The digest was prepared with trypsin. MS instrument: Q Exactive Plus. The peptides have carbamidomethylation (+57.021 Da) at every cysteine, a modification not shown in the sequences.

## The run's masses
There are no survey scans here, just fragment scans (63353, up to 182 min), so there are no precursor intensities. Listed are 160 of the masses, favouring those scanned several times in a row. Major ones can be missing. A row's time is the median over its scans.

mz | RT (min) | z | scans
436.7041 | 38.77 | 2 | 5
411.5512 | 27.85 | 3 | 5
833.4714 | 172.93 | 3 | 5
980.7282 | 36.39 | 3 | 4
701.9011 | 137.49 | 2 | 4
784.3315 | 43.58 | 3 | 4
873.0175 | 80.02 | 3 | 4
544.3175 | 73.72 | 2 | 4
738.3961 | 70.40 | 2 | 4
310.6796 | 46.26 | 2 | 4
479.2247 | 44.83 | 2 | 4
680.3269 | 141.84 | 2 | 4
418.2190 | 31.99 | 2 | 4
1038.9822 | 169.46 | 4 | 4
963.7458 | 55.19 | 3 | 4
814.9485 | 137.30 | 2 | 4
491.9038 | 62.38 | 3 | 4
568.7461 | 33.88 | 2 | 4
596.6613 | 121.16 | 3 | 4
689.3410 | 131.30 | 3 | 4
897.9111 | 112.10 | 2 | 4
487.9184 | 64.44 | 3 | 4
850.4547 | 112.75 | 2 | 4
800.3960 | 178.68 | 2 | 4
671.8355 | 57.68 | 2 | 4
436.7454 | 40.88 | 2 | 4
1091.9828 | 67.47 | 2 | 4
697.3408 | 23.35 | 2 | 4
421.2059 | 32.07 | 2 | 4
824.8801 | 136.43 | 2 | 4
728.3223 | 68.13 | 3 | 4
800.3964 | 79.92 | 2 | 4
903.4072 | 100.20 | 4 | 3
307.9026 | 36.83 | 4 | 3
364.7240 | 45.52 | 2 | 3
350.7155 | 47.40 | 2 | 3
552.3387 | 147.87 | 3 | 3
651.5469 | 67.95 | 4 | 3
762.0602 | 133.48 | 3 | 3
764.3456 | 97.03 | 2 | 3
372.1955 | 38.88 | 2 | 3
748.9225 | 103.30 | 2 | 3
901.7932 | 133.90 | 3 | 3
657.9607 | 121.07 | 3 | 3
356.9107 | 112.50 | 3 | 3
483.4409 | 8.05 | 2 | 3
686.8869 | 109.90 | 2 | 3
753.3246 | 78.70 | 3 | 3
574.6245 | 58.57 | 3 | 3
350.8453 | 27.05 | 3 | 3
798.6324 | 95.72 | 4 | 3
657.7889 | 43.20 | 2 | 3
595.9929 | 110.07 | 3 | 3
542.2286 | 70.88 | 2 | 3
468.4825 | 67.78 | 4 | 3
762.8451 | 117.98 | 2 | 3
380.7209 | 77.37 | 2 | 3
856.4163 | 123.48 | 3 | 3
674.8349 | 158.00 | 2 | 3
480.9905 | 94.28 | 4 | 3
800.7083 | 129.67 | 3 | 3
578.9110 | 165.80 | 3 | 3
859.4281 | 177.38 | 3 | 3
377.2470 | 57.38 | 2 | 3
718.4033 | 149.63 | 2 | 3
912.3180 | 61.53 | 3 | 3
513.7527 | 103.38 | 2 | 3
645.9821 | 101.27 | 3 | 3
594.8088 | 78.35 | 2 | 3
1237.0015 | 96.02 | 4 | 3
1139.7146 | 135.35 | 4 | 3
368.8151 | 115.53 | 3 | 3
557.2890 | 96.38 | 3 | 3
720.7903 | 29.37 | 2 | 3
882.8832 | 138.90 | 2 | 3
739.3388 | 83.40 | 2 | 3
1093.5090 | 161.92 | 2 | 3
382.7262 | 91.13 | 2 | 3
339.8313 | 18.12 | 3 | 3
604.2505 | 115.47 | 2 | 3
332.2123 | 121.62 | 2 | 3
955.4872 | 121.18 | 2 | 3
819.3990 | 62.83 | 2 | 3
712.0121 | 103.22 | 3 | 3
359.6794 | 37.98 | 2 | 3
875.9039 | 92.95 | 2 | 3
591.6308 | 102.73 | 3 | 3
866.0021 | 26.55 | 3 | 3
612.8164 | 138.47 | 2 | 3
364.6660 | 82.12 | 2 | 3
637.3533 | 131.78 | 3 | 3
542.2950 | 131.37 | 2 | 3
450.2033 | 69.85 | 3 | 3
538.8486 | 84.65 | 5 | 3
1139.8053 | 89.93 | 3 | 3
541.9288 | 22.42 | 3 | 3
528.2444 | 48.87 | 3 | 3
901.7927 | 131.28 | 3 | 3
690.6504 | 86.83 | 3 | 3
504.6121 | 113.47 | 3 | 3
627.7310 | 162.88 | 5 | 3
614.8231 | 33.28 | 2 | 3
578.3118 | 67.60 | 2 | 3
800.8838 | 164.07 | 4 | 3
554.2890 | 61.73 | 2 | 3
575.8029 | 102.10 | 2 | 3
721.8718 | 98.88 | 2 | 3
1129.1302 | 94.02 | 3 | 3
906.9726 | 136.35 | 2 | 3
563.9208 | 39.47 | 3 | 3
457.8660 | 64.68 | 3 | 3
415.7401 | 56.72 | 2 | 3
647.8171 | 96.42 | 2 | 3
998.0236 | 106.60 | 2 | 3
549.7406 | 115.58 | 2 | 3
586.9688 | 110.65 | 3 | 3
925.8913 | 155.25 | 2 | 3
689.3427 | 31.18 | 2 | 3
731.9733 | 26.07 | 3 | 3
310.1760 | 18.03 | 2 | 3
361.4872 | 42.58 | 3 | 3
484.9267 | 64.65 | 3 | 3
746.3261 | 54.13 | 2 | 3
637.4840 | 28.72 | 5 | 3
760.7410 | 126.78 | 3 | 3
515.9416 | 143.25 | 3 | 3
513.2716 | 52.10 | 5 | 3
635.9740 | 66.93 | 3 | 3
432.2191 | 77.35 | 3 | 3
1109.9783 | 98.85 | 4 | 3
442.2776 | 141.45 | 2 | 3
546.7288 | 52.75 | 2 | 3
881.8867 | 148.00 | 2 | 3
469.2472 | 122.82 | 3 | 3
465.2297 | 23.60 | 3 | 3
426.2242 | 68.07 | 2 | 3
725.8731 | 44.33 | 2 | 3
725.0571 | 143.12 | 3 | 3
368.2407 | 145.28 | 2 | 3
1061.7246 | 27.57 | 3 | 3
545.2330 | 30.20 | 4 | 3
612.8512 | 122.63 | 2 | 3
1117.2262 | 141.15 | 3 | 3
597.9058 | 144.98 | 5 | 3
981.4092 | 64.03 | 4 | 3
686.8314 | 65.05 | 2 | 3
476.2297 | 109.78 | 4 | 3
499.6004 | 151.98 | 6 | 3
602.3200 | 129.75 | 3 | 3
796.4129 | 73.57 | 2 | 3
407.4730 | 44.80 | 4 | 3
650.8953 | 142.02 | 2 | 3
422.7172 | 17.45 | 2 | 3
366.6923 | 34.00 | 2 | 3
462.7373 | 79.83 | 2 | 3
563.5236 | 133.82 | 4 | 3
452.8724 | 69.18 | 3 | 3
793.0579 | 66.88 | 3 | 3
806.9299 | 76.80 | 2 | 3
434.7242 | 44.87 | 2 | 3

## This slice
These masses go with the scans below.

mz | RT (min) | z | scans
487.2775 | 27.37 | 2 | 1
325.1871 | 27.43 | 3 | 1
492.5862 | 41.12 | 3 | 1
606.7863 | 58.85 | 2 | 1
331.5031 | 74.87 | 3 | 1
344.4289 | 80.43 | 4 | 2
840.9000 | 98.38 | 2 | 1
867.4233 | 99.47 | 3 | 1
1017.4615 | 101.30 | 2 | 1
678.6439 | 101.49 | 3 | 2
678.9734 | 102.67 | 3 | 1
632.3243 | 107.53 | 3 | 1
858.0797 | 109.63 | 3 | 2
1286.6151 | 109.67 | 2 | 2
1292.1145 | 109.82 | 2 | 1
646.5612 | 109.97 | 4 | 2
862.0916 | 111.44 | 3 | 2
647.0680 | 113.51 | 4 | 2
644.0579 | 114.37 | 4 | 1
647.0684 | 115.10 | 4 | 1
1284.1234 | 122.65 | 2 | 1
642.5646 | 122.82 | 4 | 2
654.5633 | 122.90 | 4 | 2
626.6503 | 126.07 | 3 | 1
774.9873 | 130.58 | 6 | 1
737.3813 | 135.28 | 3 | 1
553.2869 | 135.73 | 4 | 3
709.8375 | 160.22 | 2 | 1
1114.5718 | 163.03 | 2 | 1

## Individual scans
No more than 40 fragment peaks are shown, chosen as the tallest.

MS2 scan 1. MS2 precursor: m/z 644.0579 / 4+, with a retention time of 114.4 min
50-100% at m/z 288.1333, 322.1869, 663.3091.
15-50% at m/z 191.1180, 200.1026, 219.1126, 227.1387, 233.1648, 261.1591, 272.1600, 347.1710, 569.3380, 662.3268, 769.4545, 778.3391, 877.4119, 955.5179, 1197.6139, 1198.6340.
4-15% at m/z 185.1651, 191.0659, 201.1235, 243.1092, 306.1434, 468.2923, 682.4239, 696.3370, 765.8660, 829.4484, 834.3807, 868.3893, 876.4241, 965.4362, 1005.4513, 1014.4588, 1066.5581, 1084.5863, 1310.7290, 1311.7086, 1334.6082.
Marked peaks:
ion	m/z
y2 +FR	322.1869
y3++ +N(deam)	219.1126
y5 +PE	663.3091
y6 +D	778.3391
y7 +V	877.4119
y8 +H	1014.4588
y12++	765.8660
y13++ +H	834.3807
b3 +GTF	306.1434
b3-H2O	288.1333
SL internal	201.1235
ASL internal	272.1600
Rank 1: GTFASLSELHCDKLHVDPEN(deam)FR
Chance of being right: 90%
Competing matches: none

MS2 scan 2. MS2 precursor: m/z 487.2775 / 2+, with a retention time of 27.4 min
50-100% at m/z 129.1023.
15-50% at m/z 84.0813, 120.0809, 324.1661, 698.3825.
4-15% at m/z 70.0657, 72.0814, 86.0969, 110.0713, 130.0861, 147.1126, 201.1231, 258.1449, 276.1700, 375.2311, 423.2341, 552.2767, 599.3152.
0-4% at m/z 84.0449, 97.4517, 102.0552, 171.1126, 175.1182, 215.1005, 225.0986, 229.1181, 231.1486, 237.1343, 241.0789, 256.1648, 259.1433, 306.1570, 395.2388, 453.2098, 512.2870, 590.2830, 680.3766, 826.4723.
Marked peaks:
ion	m/z
y1 +K	147.1126
y4 +HVE	512.2870
y5 +S	599.3152
y6 +V	698.3825
y7 +K	826.4723
b2 +FK	276.1700
y1-H2O	129.1023
y1-NH3	130.0861
y2-H2O	258.1449
b2-NH3	259.1433
VSH-H2O internal	306.1570
VSH internal	324.1661
VSHV internal	423.2341
SHVE internal	453.2098
immonium V	72.0814
immonium E-H2O	84.0449
immonium K-NH3	84.0813
immonium E	102.0552
immonium H	110.0713
immonium F	120.0809
Rank 1: FKVSHVEK
Chance of being right: 99%
Competing matches: none

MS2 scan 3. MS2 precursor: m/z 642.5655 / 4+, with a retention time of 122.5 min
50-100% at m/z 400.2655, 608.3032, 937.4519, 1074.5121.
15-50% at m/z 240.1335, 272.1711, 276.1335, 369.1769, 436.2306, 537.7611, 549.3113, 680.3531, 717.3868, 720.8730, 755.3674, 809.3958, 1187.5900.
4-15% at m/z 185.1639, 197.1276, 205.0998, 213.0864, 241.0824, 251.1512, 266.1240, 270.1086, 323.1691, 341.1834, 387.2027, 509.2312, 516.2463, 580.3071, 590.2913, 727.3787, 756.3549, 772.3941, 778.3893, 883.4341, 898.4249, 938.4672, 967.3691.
Marked peaks:
ion	m/z
y4	436.2306
y5 +I	549.3113
y6 +M	680.3531
y7 +E	809.3958
y8 +Q	937.4519
y9 +H	1074.5121
y9++	537.7611
y10 +I	1187.5900
y13++ +GPV	720.8730
y14++ +D	778.3893
b2 +(pyro)-QK	240.1335
b5 +PDG	509.2312
b6 +V	608.3032
b7 +F	755.3674
b8 +Q	883.4341
y16-NH3++	898.4249
b6-H2O	590.2913
a6	580.3071
a7	727.3787
PV internal	197.1276
PD internal	213.0864
IH internal	251.1512
HQ internal	266.1240
PDG internal	270.1086
FQ internal	276.1335
KPD internal	341.1834
PDGV internal	369.1769
PDGVF internal	516.2463
Rank 1: (pyro)-QKPDGVFQEDGPVIHQEMIGGFR
Chance of being right: 99%
Competing matches: none

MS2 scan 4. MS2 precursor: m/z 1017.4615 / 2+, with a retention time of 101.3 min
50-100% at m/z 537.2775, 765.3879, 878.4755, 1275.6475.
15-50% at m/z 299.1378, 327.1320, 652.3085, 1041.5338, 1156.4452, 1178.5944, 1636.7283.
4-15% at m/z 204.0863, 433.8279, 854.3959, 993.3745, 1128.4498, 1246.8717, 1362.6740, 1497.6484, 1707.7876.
Marked peaks:
ion	m/z
y4	537.2775
y5 +D	652.3085
y6 +L	765.3879
y7 +I	878.4755
y8 +Y	1041.5338
y9 +H	1178.5944
y10 +P	1275.6475
y11 +S	1362.6740
y14 +GGC	1636.7283
y15 +A	1707.7876
y15++	854.3959
b2 +YY	327.1320
b9	993.3745
b10 +Y	1156.4452
b13 +ILD	1497.6484
a2	299.1378
a10	1128.4498
Rank 1: YYAGGCSPHYILDTNFR
Chance of being right: 99%
Competing matches: none

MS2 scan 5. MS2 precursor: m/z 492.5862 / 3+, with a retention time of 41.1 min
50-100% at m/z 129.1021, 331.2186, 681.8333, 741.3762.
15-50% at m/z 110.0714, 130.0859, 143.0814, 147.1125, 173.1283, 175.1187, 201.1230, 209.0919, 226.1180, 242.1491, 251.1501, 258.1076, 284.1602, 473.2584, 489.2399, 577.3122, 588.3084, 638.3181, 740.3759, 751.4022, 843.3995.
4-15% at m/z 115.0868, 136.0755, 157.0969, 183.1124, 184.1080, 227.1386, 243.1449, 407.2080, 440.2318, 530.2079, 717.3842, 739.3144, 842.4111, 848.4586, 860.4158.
Marked peaks:
ion	m/z
y1 +R	175.1187
y2 +R	331.2186
y7	860.4158
y11++	638.3181
y12++ +S	681.8333
b2 +IS	201.1230
y7-NH3	843.3995
b2-H2O	183.1124
a2	173.1283
PESTD internal	530.2079
Rank 1: ISSTLNPESTDRR
Chance of being right: 99%
Competing matches: none

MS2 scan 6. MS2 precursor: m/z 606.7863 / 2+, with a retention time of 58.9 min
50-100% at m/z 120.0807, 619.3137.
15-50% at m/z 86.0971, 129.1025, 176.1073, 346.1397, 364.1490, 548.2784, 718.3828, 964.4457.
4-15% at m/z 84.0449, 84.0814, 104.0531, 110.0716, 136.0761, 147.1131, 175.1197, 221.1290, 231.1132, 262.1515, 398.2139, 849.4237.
Marked peaks:
ion	m/z
y1 +R	175.1197
y5	548.2784
y6 +A	619.3137
y7 +V	718.3828
y8 +M	849.4237
y9 +D	964.4457
b3 +FTD	364.1490
b2-H2O	231.1132
b3-H2O	346.1397
a2	221.1290
immonium M	104.0531
immonium F	120.0807
Rank 1: FTDMVATASNR
Chance of being right: 99%
Competing matches: none

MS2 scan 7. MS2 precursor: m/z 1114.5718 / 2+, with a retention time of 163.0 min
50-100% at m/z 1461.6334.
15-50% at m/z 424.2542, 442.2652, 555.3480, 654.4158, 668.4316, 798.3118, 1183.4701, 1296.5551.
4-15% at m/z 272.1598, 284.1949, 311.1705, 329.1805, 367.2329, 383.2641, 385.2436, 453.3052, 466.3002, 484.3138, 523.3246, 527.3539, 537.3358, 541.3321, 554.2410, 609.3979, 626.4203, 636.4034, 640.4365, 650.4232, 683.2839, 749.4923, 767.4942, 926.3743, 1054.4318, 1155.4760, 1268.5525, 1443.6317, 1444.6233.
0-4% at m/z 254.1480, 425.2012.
Marked peaks: none made
Rank 1: none found

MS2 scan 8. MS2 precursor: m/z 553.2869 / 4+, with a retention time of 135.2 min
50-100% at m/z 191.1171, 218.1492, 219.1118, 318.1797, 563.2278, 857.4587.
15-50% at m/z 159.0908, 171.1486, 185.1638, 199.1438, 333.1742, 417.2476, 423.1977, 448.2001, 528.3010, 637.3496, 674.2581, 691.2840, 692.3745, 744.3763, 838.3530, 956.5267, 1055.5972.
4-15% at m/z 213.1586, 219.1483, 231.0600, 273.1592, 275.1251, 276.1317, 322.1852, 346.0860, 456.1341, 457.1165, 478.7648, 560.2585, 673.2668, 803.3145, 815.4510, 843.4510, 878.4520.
Marked peaks:
ion	m/z
y2 +AK	218.1492
y3 +D	333.1742
y4 +D	448.2001
y5 +D	563.2278
y6 +Q	691.2840
y7 +F	838.3530
b2 +AF	219.1118
b3 +V	318.1797
b4 +V	417.2476
b12++	637.3496
y6-NH3	674.2581
b15-H2O++	815.4510
a2	191.1171
VV-CO internal	171.1486
VI-CO internal	185.1638
VV internal	199.1438
VI internal	213.1586
DD internal	231.0600
HH internal	275.1251
FQ internal	276.1317
ALH internal	322.1852
DDD internal	346.0860
HGLD internal	423.1977
Rank 1: AFVVIALHHGLDVFQDDDAK
Chance of being right: 99%
Competing matches: none

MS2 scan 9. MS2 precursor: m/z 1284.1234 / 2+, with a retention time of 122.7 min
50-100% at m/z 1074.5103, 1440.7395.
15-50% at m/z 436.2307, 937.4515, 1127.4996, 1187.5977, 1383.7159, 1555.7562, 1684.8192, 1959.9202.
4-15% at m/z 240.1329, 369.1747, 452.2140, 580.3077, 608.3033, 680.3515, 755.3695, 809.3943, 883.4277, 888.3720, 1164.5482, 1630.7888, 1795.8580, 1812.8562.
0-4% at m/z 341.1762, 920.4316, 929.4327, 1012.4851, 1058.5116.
The same neutral mass as scan 3, in a different charge state and at about the same time. Shared peaks include that scan's b7, b8, y4, y6, y7, y8, y9 and y10.
Marked peaks:
ion	m/z
y4	436.2307
y6 +MI	680.3515
y7 +E	809.3943
y8 +Q	937.4515
y9 +H	1074.5103
y10 +I	1187.5977
y12 +PV	1383.7159
y13 +G	1440.7395
y14 +D	1555.7562
y15 +E	1684.8192
y16 +Q	1812.8562
y17 +F	1959.9202
y19++ +GV	1058.5116
y21++ +PD	1164.5482
b2 +(pyro)-QK	240.1329
b4 +PD	452.2140
b6 +GV	608.3033
b7 +F	755.3695
b8 +Q	883.4277
b9 +E	1012.4851
b10 +D	1127.4996
b15	1630.7888
y8-NH3	920.4316
y16-NH3	1795.8580
a6	580.3077
PDGV internal	369.1747
Rank 1: (pyro)-QKPDGVFQEDGPVIHQEMIGGFR
Chance of being right: 99%
Competing matches: none

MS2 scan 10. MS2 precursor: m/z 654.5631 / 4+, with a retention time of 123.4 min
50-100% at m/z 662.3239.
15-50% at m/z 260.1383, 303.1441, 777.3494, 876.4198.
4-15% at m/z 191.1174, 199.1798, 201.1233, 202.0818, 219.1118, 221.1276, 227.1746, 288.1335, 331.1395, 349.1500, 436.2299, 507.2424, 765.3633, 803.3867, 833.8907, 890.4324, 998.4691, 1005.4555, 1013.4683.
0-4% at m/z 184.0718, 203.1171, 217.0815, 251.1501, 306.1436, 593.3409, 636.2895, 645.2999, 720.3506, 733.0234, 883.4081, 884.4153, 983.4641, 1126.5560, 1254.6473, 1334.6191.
Marked peaks:
ion	m/z
y3 +NFR	436.2299
y5 +PE	662.3239
y6 +D	777.3494
y7 +V	876.4198
y8++ +H	507.2424
y9 +L	1126.5560
y10 +K	1254.6473
y12++ +CD	765.3633
y13++ +H	833.8907
y14++ +L	890.4324
y16++ +SE	998.4691
b2 +(carb)-GT	202.0818
b3 +F	349.1500
y5-NH3	645.2999
b2-H2O	184.0718
b3-H2O	331.1395
FA-CO internal	191.1174
SL internal	201.1233
SE internal	217.0815
FA internal	219.1118
LH internal	251.1501
FAS-H2O internal	288.1335
FAS internal	306.1436
Rank 1: (carb)-GTFASLSELHCDKLHVDPENFR
Chance of being right: 80%
Competing matches: another sequence or form (confidence 20%)

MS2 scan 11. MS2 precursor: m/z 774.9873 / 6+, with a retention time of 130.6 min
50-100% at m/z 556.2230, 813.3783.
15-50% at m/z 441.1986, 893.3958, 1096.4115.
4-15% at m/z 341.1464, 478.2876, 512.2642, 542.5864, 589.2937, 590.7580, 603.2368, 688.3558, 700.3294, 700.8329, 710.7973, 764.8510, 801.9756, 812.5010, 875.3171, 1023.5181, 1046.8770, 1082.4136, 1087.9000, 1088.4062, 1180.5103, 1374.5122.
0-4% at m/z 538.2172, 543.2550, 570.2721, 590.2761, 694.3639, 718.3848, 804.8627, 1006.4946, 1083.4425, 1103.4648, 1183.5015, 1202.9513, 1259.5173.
Marked peaks: none made
Rank 1: unknown

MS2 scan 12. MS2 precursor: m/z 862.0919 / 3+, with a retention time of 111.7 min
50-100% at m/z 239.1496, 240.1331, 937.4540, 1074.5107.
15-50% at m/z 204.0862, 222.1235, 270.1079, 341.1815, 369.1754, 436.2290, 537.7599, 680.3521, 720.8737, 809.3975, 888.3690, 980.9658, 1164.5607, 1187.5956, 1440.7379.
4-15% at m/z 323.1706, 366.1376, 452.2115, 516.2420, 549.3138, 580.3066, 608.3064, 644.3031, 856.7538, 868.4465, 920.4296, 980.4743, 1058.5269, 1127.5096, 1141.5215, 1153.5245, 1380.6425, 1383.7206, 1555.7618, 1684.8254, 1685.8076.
Against scan 3, this peptide measures about 17.02 Da heavier. Recurring here: scan 3's y5, y6, y7, y8, y9, y9++, y10 and y13++.
Marked peaks:
ion	m/z
y4	436.2290
y5 +I	549.3138
y6 +M	680.3521
y7 +E	809.3975
y8 +Q	937.4540
y9 +H	1074.5107
y9++	537.7599
y10 +I	1187.5956
y12 +PV	1383.7206
y13 +G	1440.7379
y13++	720.8737
y14 +D	1555.7618
y15 +E	1684.8254
y17++ +FQ	980.4743
y19++ +GV	1058.5269
y21++ +PD	1164.5607
y8-NH3	920.4296
b2-H2O	239.1496
b2-NH3	240.1331
b4-NH3	452.2115
b6-NH3	608.3064
b10-NH3	1127.5096
b13-NH3	1380.6425
PDG internal	270.1079
KPD internal	341.1815
PDGV internal	369.1754
PDGVF internal	516.2420
PDGVFQ internal	644.3031
Rank 1: QKPDGVFQEDGPVIHQEMIGGFR
Chance of being right: 99%
Competing matches: none

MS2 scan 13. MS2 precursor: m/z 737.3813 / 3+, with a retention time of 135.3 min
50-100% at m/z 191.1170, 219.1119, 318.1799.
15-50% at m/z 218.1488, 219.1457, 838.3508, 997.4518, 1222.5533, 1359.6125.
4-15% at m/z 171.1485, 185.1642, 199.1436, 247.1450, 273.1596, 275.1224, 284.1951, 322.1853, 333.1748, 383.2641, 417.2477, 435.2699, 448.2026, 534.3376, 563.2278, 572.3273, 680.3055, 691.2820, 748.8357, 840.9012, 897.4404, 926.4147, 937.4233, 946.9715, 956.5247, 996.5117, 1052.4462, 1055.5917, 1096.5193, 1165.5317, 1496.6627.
The same neutral mass as scan 8, at another charge and at about the same time. Shared peaks include scan 8's b3, b4, y2, y3, y4, y5, y6 and y7.
Marked peaks:
ion	m/z
y2 +AK	218.1488
y3 +D	333.1748
y4 +D	448.2026
y5 +D	563.2278
y6 +Q	691.2820
y7 +F	838.3508
y8 +V	937.4233
y9 +D	1052.4462
y10 +L	1165.5317
y11 +G	1222.5533
y12 +H	1359.6125
y12++	680.3055
y13 +H	1496.6627
y13++	748.8357
y15++ +AL	840.9012
y16++ +I	897.4404
y17++ +V	946.9715
y18++ +V	996.5117
b2 +AF	219.1119
b3 +V	318.1799
b4 +V	417.2477
a2	191.1170
VV-CO internal	171.1485
VV internal	199.1436
FV internal	247.1450
HH internal	275.1224
VIA internal	284.1951
ALH internal	322.1853
VVIA internal	383.2641
IALH internal	435.2699
Rank 1: AFVVIALHHGLDVFQDDDAK
Chance of being right: 99%
Competing matches: none

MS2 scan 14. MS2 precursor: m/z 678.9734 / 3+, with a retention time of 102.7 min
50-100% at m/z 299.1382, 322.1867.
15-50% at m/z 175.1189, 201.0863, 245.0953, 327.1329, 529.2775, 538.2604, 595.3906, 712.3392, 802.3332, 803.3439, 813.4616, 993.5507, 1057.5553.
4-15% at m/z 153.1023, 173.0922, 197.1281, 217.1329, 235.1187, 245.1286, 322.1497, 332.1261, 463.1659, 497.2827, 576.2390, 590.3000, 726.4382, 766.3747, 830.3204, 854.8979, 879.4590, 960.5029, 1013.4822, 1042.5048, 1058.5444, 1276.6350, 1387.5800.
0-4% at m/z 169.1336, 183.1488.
Compared with scan 4, the neutral mass is about 0.99 Da heavier. The peaks in common include that scan's b2. Moved by the same mass: scan 4's y4 to 538.2604, y6 to 766.3747, y7 to 879.4590, y8 to 1042.5048, y10 to 1276.6350.
Marked peaks:
ion	m/z
y1 +R	175.1189
y2 +F	322.1867
y4 +TN(deam)	538.2604
y6 +LD	766.3747
y7 +I	879.4590
y8 +Y	1042.5048
y9++ +H	590.3000
y10 +P	1276.6350
y15++	854.8979
b2 +YY	327.1329
a2	299.1382
PH internal	235.1187
SPH internal	322.1497
Rank 1: YYAGGCSPHYILDTN(deam)FR
Chance of being right: 99%
Competing matches: none

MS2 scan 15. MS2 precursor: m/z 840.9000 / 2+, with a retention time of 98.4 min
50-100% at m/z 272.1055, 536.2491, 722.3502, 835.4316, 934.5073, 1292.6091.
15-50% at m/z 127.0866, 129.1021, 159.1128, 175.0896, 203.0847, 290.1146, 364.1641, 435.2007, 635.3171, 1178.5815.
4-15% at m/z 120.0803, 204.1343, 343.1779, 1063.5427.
Marked peaks:
ion	m/z
y2 +GK	204.1343
y3 +C	364.1641
y4 +A	435.2007
y5 +T	536.2491
y6 +V	635.3171
y7 +S	722.3502
y8 +L	835.4316
y9 +V	934.5073
y10 +E	1063.5427
y11 +D	1178.5815
y12 +N	1292.6091
b2 +AM	203.0847
b3 +S	290.1146
y1-H2O	129.1021
b3-H2O	272.1055
a2	175.0896
Rank 1: AMSVNDEVLSVTACGK
Chance of being right: 99%
Competing matches: none

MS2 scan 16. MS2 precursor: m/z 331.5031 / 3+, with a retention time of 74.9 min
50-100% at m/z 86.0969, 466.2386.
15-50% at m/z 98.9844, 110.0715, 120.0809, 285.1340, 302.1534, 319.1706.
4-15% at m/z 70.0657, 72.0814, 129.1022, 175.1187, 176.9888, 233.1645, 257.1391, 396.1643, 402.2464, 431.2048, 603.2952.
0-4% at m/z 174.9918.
Marked peaks:
ion	m/z
y1 +R	175.1187
y3 +SG	319.1706
y4 +F	466.2386
y5 +H	603.2952
y5++	302.1534
y7-H2O++	431.2048
FH-CO internal	257.1391
FH internal	285.1340
immonium L/I	86.0969
immonium H	110.0715
immonium F	120.0809
Rank 1: LEFHFSGR
Chance of being right: 90%
Competing matches: none

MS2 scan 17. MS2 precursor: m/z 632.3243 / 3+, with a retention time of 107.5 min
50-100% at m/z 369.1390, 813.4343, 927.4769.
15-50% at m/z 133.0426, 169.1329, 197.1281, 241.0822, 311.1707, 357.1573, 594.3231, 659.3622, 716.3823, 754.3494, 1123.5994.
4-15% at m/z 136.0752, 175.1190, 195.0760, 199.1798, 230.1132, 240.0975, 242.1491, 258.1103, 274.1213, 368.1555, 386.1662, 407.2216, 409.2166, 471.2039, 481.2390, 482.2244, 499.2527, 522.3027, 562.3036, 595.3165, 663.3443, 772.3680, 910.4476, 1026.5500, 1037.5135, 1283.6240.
Marked peaks:
ion	m/z
y1 +R	175.1190
y3 +SF	409.2166
y4 +L	522.3027
y5 +H	659.3622
y6 +G	716.3823
y7 +P	813.4343
y7++	407.2216
y8 +N	927.4769
y9 +V	1026.5500
y10 +P	1123.5994
y10++	562.3036
y11 +C	1283.6240
b2 +QE	258.1103
b3 +Q	386.1662
b4 +L	499.2527
b6 +IC	772.3680
y8-NH3	910.4476
b2-H2O	240.0975
b2-NH3	241.0822
b3-H2O	368.1555
b3-NH3	369.1390
b4-H2O	481.2390
b4-NH3	482.2244
b5-H2O	594.3231
b6-H2O	754.3494
a2	230.1132
PV-CO internal	169.1329
PV internal	197.1281
QL internal	242.1491
IC internal	274.1213
PVN internal	311.1707
CPV internal	357.1573
CPVN internal	471.2039
immonium C(cam)	133.0426
Rank 1: QEQLICPVNPGHLSFR
Chance of being right: 99%
Competing matches: none

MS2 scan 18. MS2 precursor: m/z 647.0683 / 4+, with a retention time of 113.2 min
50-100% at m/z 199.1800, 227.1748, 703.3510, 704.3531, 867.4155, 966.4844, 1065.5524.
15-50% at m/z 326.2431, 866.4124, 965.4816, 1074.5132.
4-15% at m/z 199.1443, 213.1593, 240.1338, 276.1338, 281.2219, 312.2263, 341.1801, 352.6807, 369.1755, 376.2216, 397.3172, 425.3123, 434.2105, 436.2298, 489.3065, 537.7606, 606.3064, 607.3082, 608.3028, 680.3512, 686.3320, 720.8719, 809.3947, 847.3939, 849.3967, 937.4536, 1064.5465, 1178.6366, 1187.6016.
Marked peaks:
ion	m/z
y4	436.2298
y6 +MI	680.3512
y7 +E	809.3947
y8 +Q	937.4536
y9 +H	1074.5132
y9++	537.7606
y10 +I	1187.6016
y13++ +GPV	720.8719
b2-NH3	240.1338
b6-NH3	608.3028
Rank 1: QKPDGVFQEDGPVIHQEMIGGFR selected as M+1
Chance of being right: 35%
Competing matches: QKPDGVFQ(deam)EDGPVIHQEMIGGFR (confidence 25%); Q(deam)KPDGVFQEDGPVIHQEMIGGFR (confidence 25%); another sequence or form (confidence 15%)

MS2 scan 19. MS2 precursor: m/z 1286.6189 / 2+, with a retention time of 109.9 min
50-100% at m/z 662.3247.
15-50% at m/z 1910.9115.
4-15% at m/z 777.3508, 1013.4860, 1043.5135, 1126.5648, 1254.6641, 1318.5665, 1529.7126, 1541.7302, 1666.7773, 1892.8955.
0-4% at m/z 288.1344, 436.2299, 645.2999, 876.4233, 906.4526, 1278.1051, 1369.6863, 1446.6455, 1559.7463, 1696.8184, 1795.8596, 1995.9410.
Compared with scan 1, this peptide measures about 0.98 Da lighter. Moved by the same mass: that scan's y5 to 662.3247, y6 to 777.3508, y7 to 876.4233, y8 to 1013.4860.
Marked peaks:
ion	m/z
y3 +NFR	436.2299
y5 +PE	662.3247
y6 +D	777.3508
y7 +V	876.4233
y8 +H	1013.4860
y9 +L	1126.5648
y10 +K	1254.6641
y11 +D	1369.6863
y12 +C	1529.7126
y13 +H	1666.7773
y16 +SEL	1995.9410
b9	906.4526
b10 +H	1043.5135
b12 +CD	1318.5665
b13 +K	1446.6455
b14 +L	1559.7463
b15 +H	1696.8184
b16 +V	1795.8596
b17 +D	1910.9115
y5-NH3	645.2999
b3-H2O	288.1344
b14-H2O	1541.7302
b17-H2O	1892.8955
prec-NH3++	1278.1051
Rank 1: GTFASLSELHCDKLHVDPENFR
Chance of being right: 99%
Competing matches: none

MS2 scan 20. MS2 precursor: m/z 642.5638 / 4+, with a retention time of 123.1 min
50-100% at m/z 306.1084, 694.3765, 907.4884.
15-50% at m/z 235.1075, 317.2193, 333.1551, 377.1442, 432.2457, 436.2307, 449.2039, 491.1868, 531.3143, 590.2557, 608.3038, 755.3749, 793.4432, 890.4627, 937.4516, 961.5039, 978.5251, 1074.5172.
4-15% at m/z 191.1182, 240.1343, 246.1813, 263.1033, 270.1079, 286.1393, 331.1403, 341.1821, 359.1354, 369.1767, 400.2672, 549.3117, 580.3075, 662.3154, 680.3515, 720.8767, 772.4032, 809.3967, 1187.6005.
The same neutral mass as scan 9, in a different charge state and at about the same time. Shared peaks include that scan's b6, b7, y4, y6, y7, y8, y9 and y10.
Marked peaks:
ion	m/z
y4	436.2307
y5 +I	549.3117
y6 +M	680.3515
y7 +E	809.3967
y8 +Q	937.4516
y9 +H	1074.5172
y10 +I	1187.6005
y13++ +GPV	720.8767
b2 +(pyro)-QK	240.1343
b6	608.3038
b7 +F	755.3749
a6	580.3075
PDG internal	270.1079
KPD internal	341.1821
PDGV internal	369.1767
Rank 1: (pyro)-QKPDGVFQEDGPVIHQEMIGGFR
Chance of being right: 99%
Competing matches: none

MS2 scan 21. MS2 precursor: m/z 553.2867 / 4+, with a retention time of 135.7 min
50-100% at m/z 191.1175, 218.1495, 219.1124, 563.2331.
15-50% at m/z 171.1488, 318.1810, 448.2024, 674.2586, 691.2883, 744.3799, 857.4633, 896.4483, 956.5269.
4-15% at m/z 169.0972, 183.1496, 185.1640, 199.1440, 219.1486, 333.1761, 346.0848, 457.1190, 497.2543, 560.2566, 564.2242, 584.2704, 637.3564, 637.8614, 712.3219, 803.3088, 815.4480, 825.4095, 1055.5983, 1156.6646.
Same precursor as scan 8. The peaks in common include that scan's b2, b3, b12++, y2, y3, y4, y5 and y6.
Marked peaks:
ion	m/z
y2 +AK	218.1495
y3 +D	333.1761
y4 +D	448.2024
y5 +D	563.2331
y6 +Q	691.2883
b2 +AF	219.1124
b3 +V	318.1810
b12++	637.3564
y6-NH3	674.2586
b15-H2O++	815.4480
a2	191.1175
VV-CO internal	171.1488
VV internal	199.1440
DDD internal	346.0848
b12++ iso1	637.8614
Rank 1: AFVVIALHHGLDVFQDDDAK
Chance of being right: 90%
Competing matches: none

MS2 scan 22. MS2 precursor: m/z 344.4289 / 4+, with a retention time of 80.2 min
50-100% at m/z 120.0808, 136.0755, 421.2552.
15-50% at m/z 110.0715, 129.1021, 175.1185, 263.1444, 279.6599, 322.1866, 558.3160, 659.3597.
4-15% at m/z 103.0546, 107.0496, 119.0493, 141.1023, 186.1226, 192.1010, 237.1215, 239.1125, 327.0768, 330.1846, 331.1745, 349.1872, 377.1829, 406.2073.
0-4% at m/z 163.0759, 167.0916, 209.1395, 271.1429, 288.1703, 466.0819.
Marked peaks:
ion	m/z
y1 +R	175.1185
y2 +F	322.1866
y3 +V	421.2552
y4 +H	558.3160
y4++	279.6599
y5 +T	659.3597
y5++	330.1846
b2 +GK	186.1226
b3 +Y	349.1872
b4 +G	406.2073
b3-H2O	331.1745
TH internal	239.1125
immonium H	110.0715
immonium F	120.0808
immonium Y	136.0755
Rank 1: GKYGFYTHVFR
Chance of being right: 99%
Competing matches: none

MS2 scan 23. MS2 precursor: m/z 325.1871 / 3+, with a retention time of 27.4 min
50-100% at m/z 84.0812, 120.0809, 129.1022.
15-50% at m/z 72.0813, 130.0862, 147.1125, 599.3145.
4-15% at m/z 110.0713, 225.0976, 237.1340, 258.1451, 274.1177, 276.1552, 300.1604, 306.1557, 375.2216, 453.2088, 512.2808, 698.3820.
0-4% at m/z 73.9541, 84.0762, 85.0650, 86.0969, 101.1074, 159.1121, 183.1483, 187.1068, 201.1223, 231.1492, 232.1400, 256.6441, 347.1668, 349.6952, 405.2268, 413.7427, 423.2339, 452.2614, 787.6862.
The same neutral mass as scan 2, in a different charge state and at about the same time. The peaks in common include that scan's y1, y4, y5 and y6.
Marked peaks:
ion	m/z
y1 +K	147.1125
y2 +E	276.1552
y3 +V	375.2216
y4 +H	512.2808
y4++	256.6441
y5 +S	599.3145
y5++	300.1604
y6 +V	698.3820
y6++	349.6952
y7++ +K	413.7427
y1-H2O	129.1022
y1-NH3	130.0862
y2-H2O	258.1451
VS-CO internal	159.1121
VS internal	187.1068
SH internal	225.0976
HV internal	237.1340
VSHV internal	423.2339
KVSH internal	452.2614
SHVE internal	453.2088
immonium V	72.0813
immonium K-NH3	84.0812
immonium K	101.1074
immonium H	110.0713
immonium F	120.0809
Rank 1: FKVSHVEK
Chance of being right: 99%
Competing matches: none

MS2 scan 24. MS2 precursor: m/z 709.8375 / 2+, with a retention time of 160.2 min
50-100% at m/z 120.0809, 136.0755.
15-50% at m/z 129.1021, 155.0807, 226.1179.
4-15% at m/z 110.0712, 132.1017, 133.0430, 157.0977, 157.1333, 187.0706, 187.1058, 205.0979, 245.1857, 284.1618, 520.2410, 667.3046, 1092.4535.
Marked peaks:
ion	m/z
y1 +L	132.1017
y2 +L	245.1857
b2 +FG	205.0979
b5 +VTD	520.2410
b6 +F	667.3046
GV-CO internal	129.1021
GV internal	157.0977
immonium F	120.0809
immonium C(cam)	133.0430
immonium Y	136.0755
Rank 1: FGVTDFPSCYLL
Chance of being right: 90%
Competing matches: none

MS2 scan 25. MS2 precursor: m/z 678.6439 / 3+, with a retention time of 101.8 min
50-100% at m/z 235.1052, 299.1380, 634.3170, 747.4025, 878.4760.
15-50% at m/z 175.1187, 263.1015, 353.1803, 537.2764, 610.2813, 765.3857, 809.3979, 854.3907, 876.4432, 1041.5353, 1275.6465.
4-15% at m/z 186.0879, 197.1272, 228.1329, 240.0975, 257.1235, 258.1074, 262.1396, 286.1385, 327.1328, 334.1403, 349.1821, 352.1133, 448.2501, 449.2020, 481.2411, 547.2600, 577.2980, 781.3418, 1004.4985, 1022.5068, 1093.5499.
The same neutral mass as scan 4, at another charge and at about the same time. Recurring here: scan 4's b2, y4, y6, y7, y8, y10 and y15++.
Marked peaks:
ion	m/z
y1 +R	175.1187
y4 +TNF	537.2764
y6 +LD	765.3857
y7 +I	878.4760
y8 +Y	1041.5353
y10 +PH	1275.6465
y15++	854.3907
b2 +YY	327.1328
a2	299.1380
AGG internal	186.0879
Rank 1: YYAGGCSPHYILDTNFR
Chance of being right: 90%
Competing matches: none

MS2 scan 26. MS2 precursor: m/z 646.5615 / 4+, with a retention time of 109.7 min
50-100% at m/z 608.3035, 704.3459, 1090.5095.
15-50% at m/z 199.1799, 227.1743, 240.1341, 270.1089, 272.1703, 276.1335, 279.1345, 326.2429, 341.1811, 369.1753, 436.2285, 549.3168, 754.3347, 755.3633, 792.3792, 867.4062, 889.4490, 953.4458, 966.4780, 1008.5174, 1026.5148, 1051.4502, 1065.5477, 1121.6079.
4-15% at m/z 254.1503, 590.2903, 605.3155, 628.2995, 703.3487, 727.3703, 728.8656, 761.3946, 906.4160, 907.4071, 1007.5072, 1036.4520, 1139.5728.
Against scan 3, this peptide measures about 15.98 Da heavier. Shared peaks include that scan's b2, b6, b7, y4 and y5. Shifted by that mass, divided by the ion's charge: that scan's y8 to 953.4458, y9 to 1090.5095, y13++ to 728.8656.
Marked peaks:
ion	m/z
y4	436.2285
y5 +I	549.3168
y8 +QEM(ox)	953.4458
y9 +H	1090.5095
y13++	728.8656
b2 +(pyro)-QK	240.1341
b6	608.3035
b7 +F	755.3633
y7-CH4SO	761.3946
y8-CH4SO	889.4490
y9-CH4SO	1026.5148
y16-NH3++	906.4160
b6-H2O	590.2903
a7	727.3703
GPV internal	254.1503
PDG internal	270.1089
KPD internal	341.1811
PDGV internal	369.1753
Rank 1: (pyro)-QKPDGVFQEDGPVIHQEM(ox)IGGFR
Chance of being right: 90%
Competing matches: none

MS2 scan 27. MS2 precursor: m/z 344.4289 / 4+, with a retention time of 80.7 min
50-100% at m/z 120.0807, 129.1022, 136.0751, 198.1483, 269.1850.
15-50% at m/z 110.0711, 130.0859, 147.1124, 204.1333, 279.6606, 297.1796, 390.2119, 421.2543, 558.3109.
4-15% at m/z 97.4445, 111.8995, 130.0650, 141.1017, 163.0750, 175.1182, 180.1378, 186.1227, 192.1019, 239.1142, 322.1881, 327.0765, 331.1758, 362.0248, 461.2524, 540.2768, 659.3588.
Same precursor as scan 22. The peaks in common include that scan's b2, y1, y2, y3, y4, y4++ and y5.
Marked peaks:
ion	m/z
y1 +R	175.1182
y2 +F	322.1881
y3 +V	421.2543
y4 +H	558.3109
y4++	279.6606
y5 +T	659.3588
b2 +GK	186.1227
b3-H2O	331.1758
TH internal	239.1142
immonium H	110.0711
immonium F	120.0807
immonium Y	136.0751
Rank 1: GKYGFYTHVFR
Chance of being right: 99%
Competing matches: none

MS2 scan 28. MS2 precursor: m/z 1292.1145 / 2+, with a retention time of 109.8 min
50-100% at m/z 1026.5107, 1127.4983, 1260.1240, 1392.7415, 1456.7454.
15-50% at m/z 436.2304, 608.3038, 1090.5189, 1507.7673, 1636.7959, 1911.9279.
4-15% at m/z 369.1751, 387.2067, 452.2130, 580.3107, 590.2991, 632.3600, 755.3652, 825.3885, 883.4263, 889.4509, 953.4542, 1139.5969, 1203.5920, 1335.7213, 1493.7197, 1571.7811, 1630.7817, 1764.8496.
Same neutral mass as scan 26, in a different charge state and at about the same time. Recurring here: that scan's b6, b7, y4, y8 and y9.
Marked peaks:
ion	m/z
y4	436.2304
y7 +EM(ox)I	825.3885
y8 +Q	953.4542
y9 +H	1090.5189
y10 +I	1203.5920
y13 +GPV	1456.7454
y14 +D	1571.7811
b4	452.2130
b6 +GV	608.3038
b7 +F	755.3652
b8 +Q	883.4263
b10 +ED	1127.4983
b14	1493.7197
b15 +H	1630.7817
y8-CH4SO	889.4509
y9-CH4SO	1026.5107
y10-CH4SO	1139.5969
y12-CH4SO	1335.7213
y13-CH4SO	1392.7415
y14-CH4SO	1507.7673
y15-CH4SO	1636.7959
y17-CH4SO	1911.9279
b6-H2O	590.2991
a6	580.3107
prec-CH4SO++	1260.1240
PDGV internal	369.1751
Rank 1: (pyro)-QKPDGVFQEDGPVIHQEM(ox)IGGFR
Chance of being right: 99%
Competing matches: none

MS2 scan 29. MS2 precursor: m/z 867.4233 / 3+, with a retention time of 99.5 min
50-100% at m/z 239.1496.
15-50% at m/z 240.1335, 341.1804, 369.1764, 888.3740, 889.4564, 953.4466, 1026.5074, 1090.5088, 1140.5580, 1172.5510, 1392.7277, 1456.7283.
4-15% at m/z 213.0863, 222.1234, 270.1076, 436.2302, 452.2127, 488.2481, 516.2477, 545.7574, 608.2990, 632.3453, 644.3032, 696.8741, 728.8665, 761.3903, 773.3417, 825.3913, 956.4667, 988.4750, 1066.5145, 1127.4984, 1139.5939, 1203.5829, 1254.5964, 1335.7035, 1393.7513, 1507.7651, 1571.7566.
Relative to scan 12, the neutral mass is about 15.99 Da heavier. Shared peaks include that scan's y4. Moved by the same mass, divided by the ion's charge: scan 12's y7 to 825.3913, y8 to 953.4466, y9 to 1090.5088, y9++ to 545.7574, y10 to 1203.5829.
Marked peaks:
ion	m/z
y4	436.2302
y7 +EM(ox)I	825.3913
y8 +Q	953.4466
y9 +H	1090.5088
y9++	545.7574
y10 +I	1203.5829
y13 +GPV	1456.7283
y13++	728.8665
y14 +D	1571.7566
y17++ +FQE	988.4750
y19++ +GV	1066.5145
y21++ +PD	1172.5510
y6-CH4SO	632.3453
y7-CH4SO	761.3903
y8-CH4SO	889.4564
y9-CH4SO	1026.5074
y10-CH4SO	1139.5939
y13-CH4SO	1392.7277
y13-CH4SO++	696.8741
y14-CH4SO	1507.7651
y17-CH4SO++	956.4667
y21-CH4SO++	1140.5580
b2-H2O	239.1496
b2-NH3	240.1335
b4-NH3	452.2127
b6-NH3	608.2990
b10-NH3	1127.4984
PD internal	213.0863
PDG internal	270.1076
KPD internal	341.1804
PDGV internal	369.1764
PDGVF internal	516.2477
PDGVFQ internal	644.3032
Rank 1: QKPDGVFQEDGPVIHQEM(ox)IGGFR
Chance of being right: 90%
Competing matches: none

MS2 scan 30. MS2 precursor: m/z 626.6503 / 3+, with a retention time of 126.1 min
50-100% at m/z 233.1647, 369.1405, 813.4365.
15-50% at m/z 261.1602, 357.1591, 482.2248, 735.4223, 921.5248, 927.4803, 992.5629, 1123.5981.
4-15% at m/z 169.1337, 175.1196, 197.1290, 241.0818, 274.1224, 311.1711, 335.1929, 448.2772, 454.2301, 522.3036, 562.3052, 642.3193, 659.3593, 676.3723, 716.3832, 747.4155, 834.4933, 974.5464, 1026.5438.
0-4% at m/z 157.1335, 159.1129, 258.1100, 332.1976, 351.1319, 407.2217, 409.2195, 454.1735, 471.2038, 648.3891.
Compared with scan 17, this peptide measures about 17.02 Da lighter. The peaks in common include scan 17's y5, y6, y7, y7++, y8, y9, y10 and y10++. Shifted by that mass: scan 17's b2 to 241.0818, b3 to 369.1405, b4 to 482.2248.
Marked peaks:
ion	m/z
y1 +R	175.1196
y3 +SF	409.2195
y4 +L	522.3036
y5 +H	659.3593
y6 +G	716.3832
y7 +P	813.4365
y7++	407.2217
y8 +N	927.4803
y9 +V	1026.5438
y10 +P	1123.5981
y10++	562.3052
y11++ +C	642.3193
b2 +(pyro)-QE	241.0818
b3 +Q	369.1405
b4 +L	482.2248
b3-H2O	351.1319
a4	454.2301
PV-CO internal	169.1337
PV internal	197.1290
EQ internal	258.1100
IC internal	274.1224
PVN internal	311.1711
CPV internal	357.1591
CPVN internal	471.2038
Rank 1: (pyro)-QEQLICPVNPGHLSFR
Chance of being right: 99%
Competing matches: none
Probable second peptide in the scan: FLASVSTVLTSK/2 at m/z 626.86, with b2 261.1602, b3 332.1976, y3 335.1929, y4 448.2772, y6 648.3891, y7 735.4223, y8 834.4933, y9 921.5248, y10 992.5629

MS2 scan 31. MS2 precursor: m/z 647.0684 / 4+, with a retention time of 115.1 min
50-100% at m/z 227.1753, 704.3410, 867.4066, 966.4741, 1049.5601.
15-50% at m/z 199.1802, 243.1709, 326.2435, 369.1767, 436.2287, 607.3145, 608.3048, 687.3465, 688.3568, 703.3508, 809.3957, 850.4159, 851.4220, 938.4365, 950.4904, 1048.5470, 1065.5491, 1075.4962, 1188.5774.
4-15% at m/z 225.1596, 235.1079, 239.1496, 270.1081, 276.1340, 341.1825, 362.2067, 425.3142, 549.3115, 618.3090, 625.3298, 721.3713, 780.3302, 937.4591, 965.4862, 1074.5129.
Compared with scan 12, this peptide measures about 0.99 Da heavier. Shared peaks include scan 12's y4, y5 and y7. Shifted by that mass, divided by the ion's charge: scan 12's y8 to 938.4365, y9 to 1075.4962, y10 to 1188.5774, y13++ to 721.3713.
Marked peaks:
ion	m/z
y4	436.2287
y5 +I	549.3115
y7 +EM	809.3957
y8 +Q(deam)	938.4365
y9 +H	1075.4962
y10 +I	1188.5774
y13++ +GPV	721.3713
b6	625.3298
b2-H2O	239.1496
b6-H2O	607.3145
b6-NH3	608.3048
PDG internal	270.1081
KPD internal	341.1825
PDGV internal	369.1767
Rank 1: QKPDGVFQEDGPVIHQ(deam)EMIGGFR
Chance of being right: 90%
Competing matches: none

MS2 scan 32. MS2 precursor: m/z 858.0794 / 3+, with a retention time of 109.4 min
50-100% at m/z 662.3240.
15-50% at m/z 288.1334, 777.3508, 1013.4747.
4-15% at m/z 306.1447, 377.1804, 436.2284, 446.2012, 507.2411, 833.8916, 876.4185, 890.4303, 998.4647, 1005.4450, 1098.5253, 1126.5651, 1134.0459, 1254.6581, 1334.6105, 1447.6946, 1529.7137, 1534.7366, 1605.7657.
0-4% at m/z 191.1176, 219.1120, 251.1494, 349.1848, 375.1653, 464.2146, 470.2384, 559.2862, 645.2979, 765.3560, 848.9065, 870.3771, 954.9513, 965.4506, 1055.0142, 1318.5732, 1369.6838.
The same neutral mass as scan 19, at another charge. The peaks in common include that scan's y5, y6, y7, y8, y9, y10, y11 and y12.
Marked peaks:
ion	m/z
y3 +NFR	436.2284
y5 +PE	662.3240
y6 +D	777.3508
y7 +V	876.4185
y8 +H	1013.4747
y8++	507.2411
y9 +L	1126.5651
y10 +K	1254.6581
y11 +D	1369.6838
y12 +C	1529.7137
y12++	765.3560
y13++ +H	833.8916
y14++ +L	890.4303
y15++ +E	954.9513
y16++ +S	998.4647
y17++ +L	1055.0142
y18++ +S	1098.5253
y19++ +A	1134.0459
b3 +GTF	306.1447
b4 +A	377.1804
b5 +S	464.2146
b12	1318.5732
b15++ +KLH	848.9065
y5-NH3	645.2979
b3-H2O	288.1334
b5-H2O	446.2012
b6-H2O	559.2862
a4	349.1848
FA-CO internal	191.1176
FA internal	219.1120
LH internal	251.1494
Rank 1: GTFASLSELHCDKLHVDPENFR
Chance of being right: 99%
Competing matches: none

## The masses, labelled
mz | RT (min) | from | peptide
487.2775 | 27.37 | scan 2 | FKVSHVEK
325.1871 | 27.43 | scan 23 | FKVSHVEK
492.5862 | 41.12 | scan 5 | ISSTLNPESTDRR
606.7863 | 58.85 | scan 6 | FTDMVATASNR
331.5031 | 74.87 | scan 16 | LEFHFSGR
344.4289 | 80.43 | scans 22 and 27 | GKYGFYTHVFR
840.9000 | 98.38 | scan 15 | AMSVNDEVLSVTACGK
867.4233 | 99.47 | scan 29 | QKPDGVFQEDGPVIHQEM(ox)IGGFR
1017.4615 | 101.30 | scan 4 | YYAGGCSPHYILDTNFR
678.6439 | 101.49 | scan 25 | YYAGGCSPHYILDTNFR
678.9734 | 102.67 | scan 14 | YYAGGCSPHYILDTN(deam)FR
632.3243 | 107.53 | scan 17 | QEQLICPVNPGHLSFR
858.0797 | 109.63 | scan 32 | GTFASLSELHCDKLHVDPENFR
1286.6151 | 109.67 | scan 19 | GTFASLSELHCDKLHVDPENFR
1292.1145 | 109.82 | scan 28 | (pyro)-QKPDGVFQEDGPVIHQEM(ox)IGGFR
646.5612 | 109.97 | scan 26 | (pyro)-QKPDGVFQEDGPVIHQEM(ox)IGGFR
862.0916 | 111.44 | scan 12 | QKPDGVFQEDGPVIHQEMIGGFR
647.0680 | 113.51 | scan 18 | QKPDGVFQEDGPVIHQEMIGGFR selected as M+1 (modification uncertain)
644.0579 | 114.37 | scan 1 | GTFASLSELHCDKLHVDPEN(deam)FR
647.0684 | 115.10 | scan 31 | QKPDGVFQEDGPVIHQ(deam)EMIGGFR
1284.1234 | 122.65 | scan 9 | (pyro)-QKPDGVFQEDGPVIHQEMIGGFR
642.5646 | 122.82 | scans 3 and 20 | (pyro)-QKPDGVFQEDGPVIHQEMIGGFR
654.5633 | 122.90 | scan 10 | (carb)-GTFASLSELHCDKLHVDPENFR (uncertain)
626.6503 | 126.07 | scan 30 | (pyro)-QEQLICPVNPGHLSFR
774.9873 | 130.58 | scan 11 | unknown
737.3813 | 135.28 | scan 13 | AFVVIALHHGLDVFQDDDAK
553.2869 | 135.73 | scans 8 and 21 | AFVVIALHHGLDVFQDDDAK
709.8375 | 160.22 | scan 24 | FGVTDFPSCYLL
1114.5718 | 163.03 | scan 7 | unknown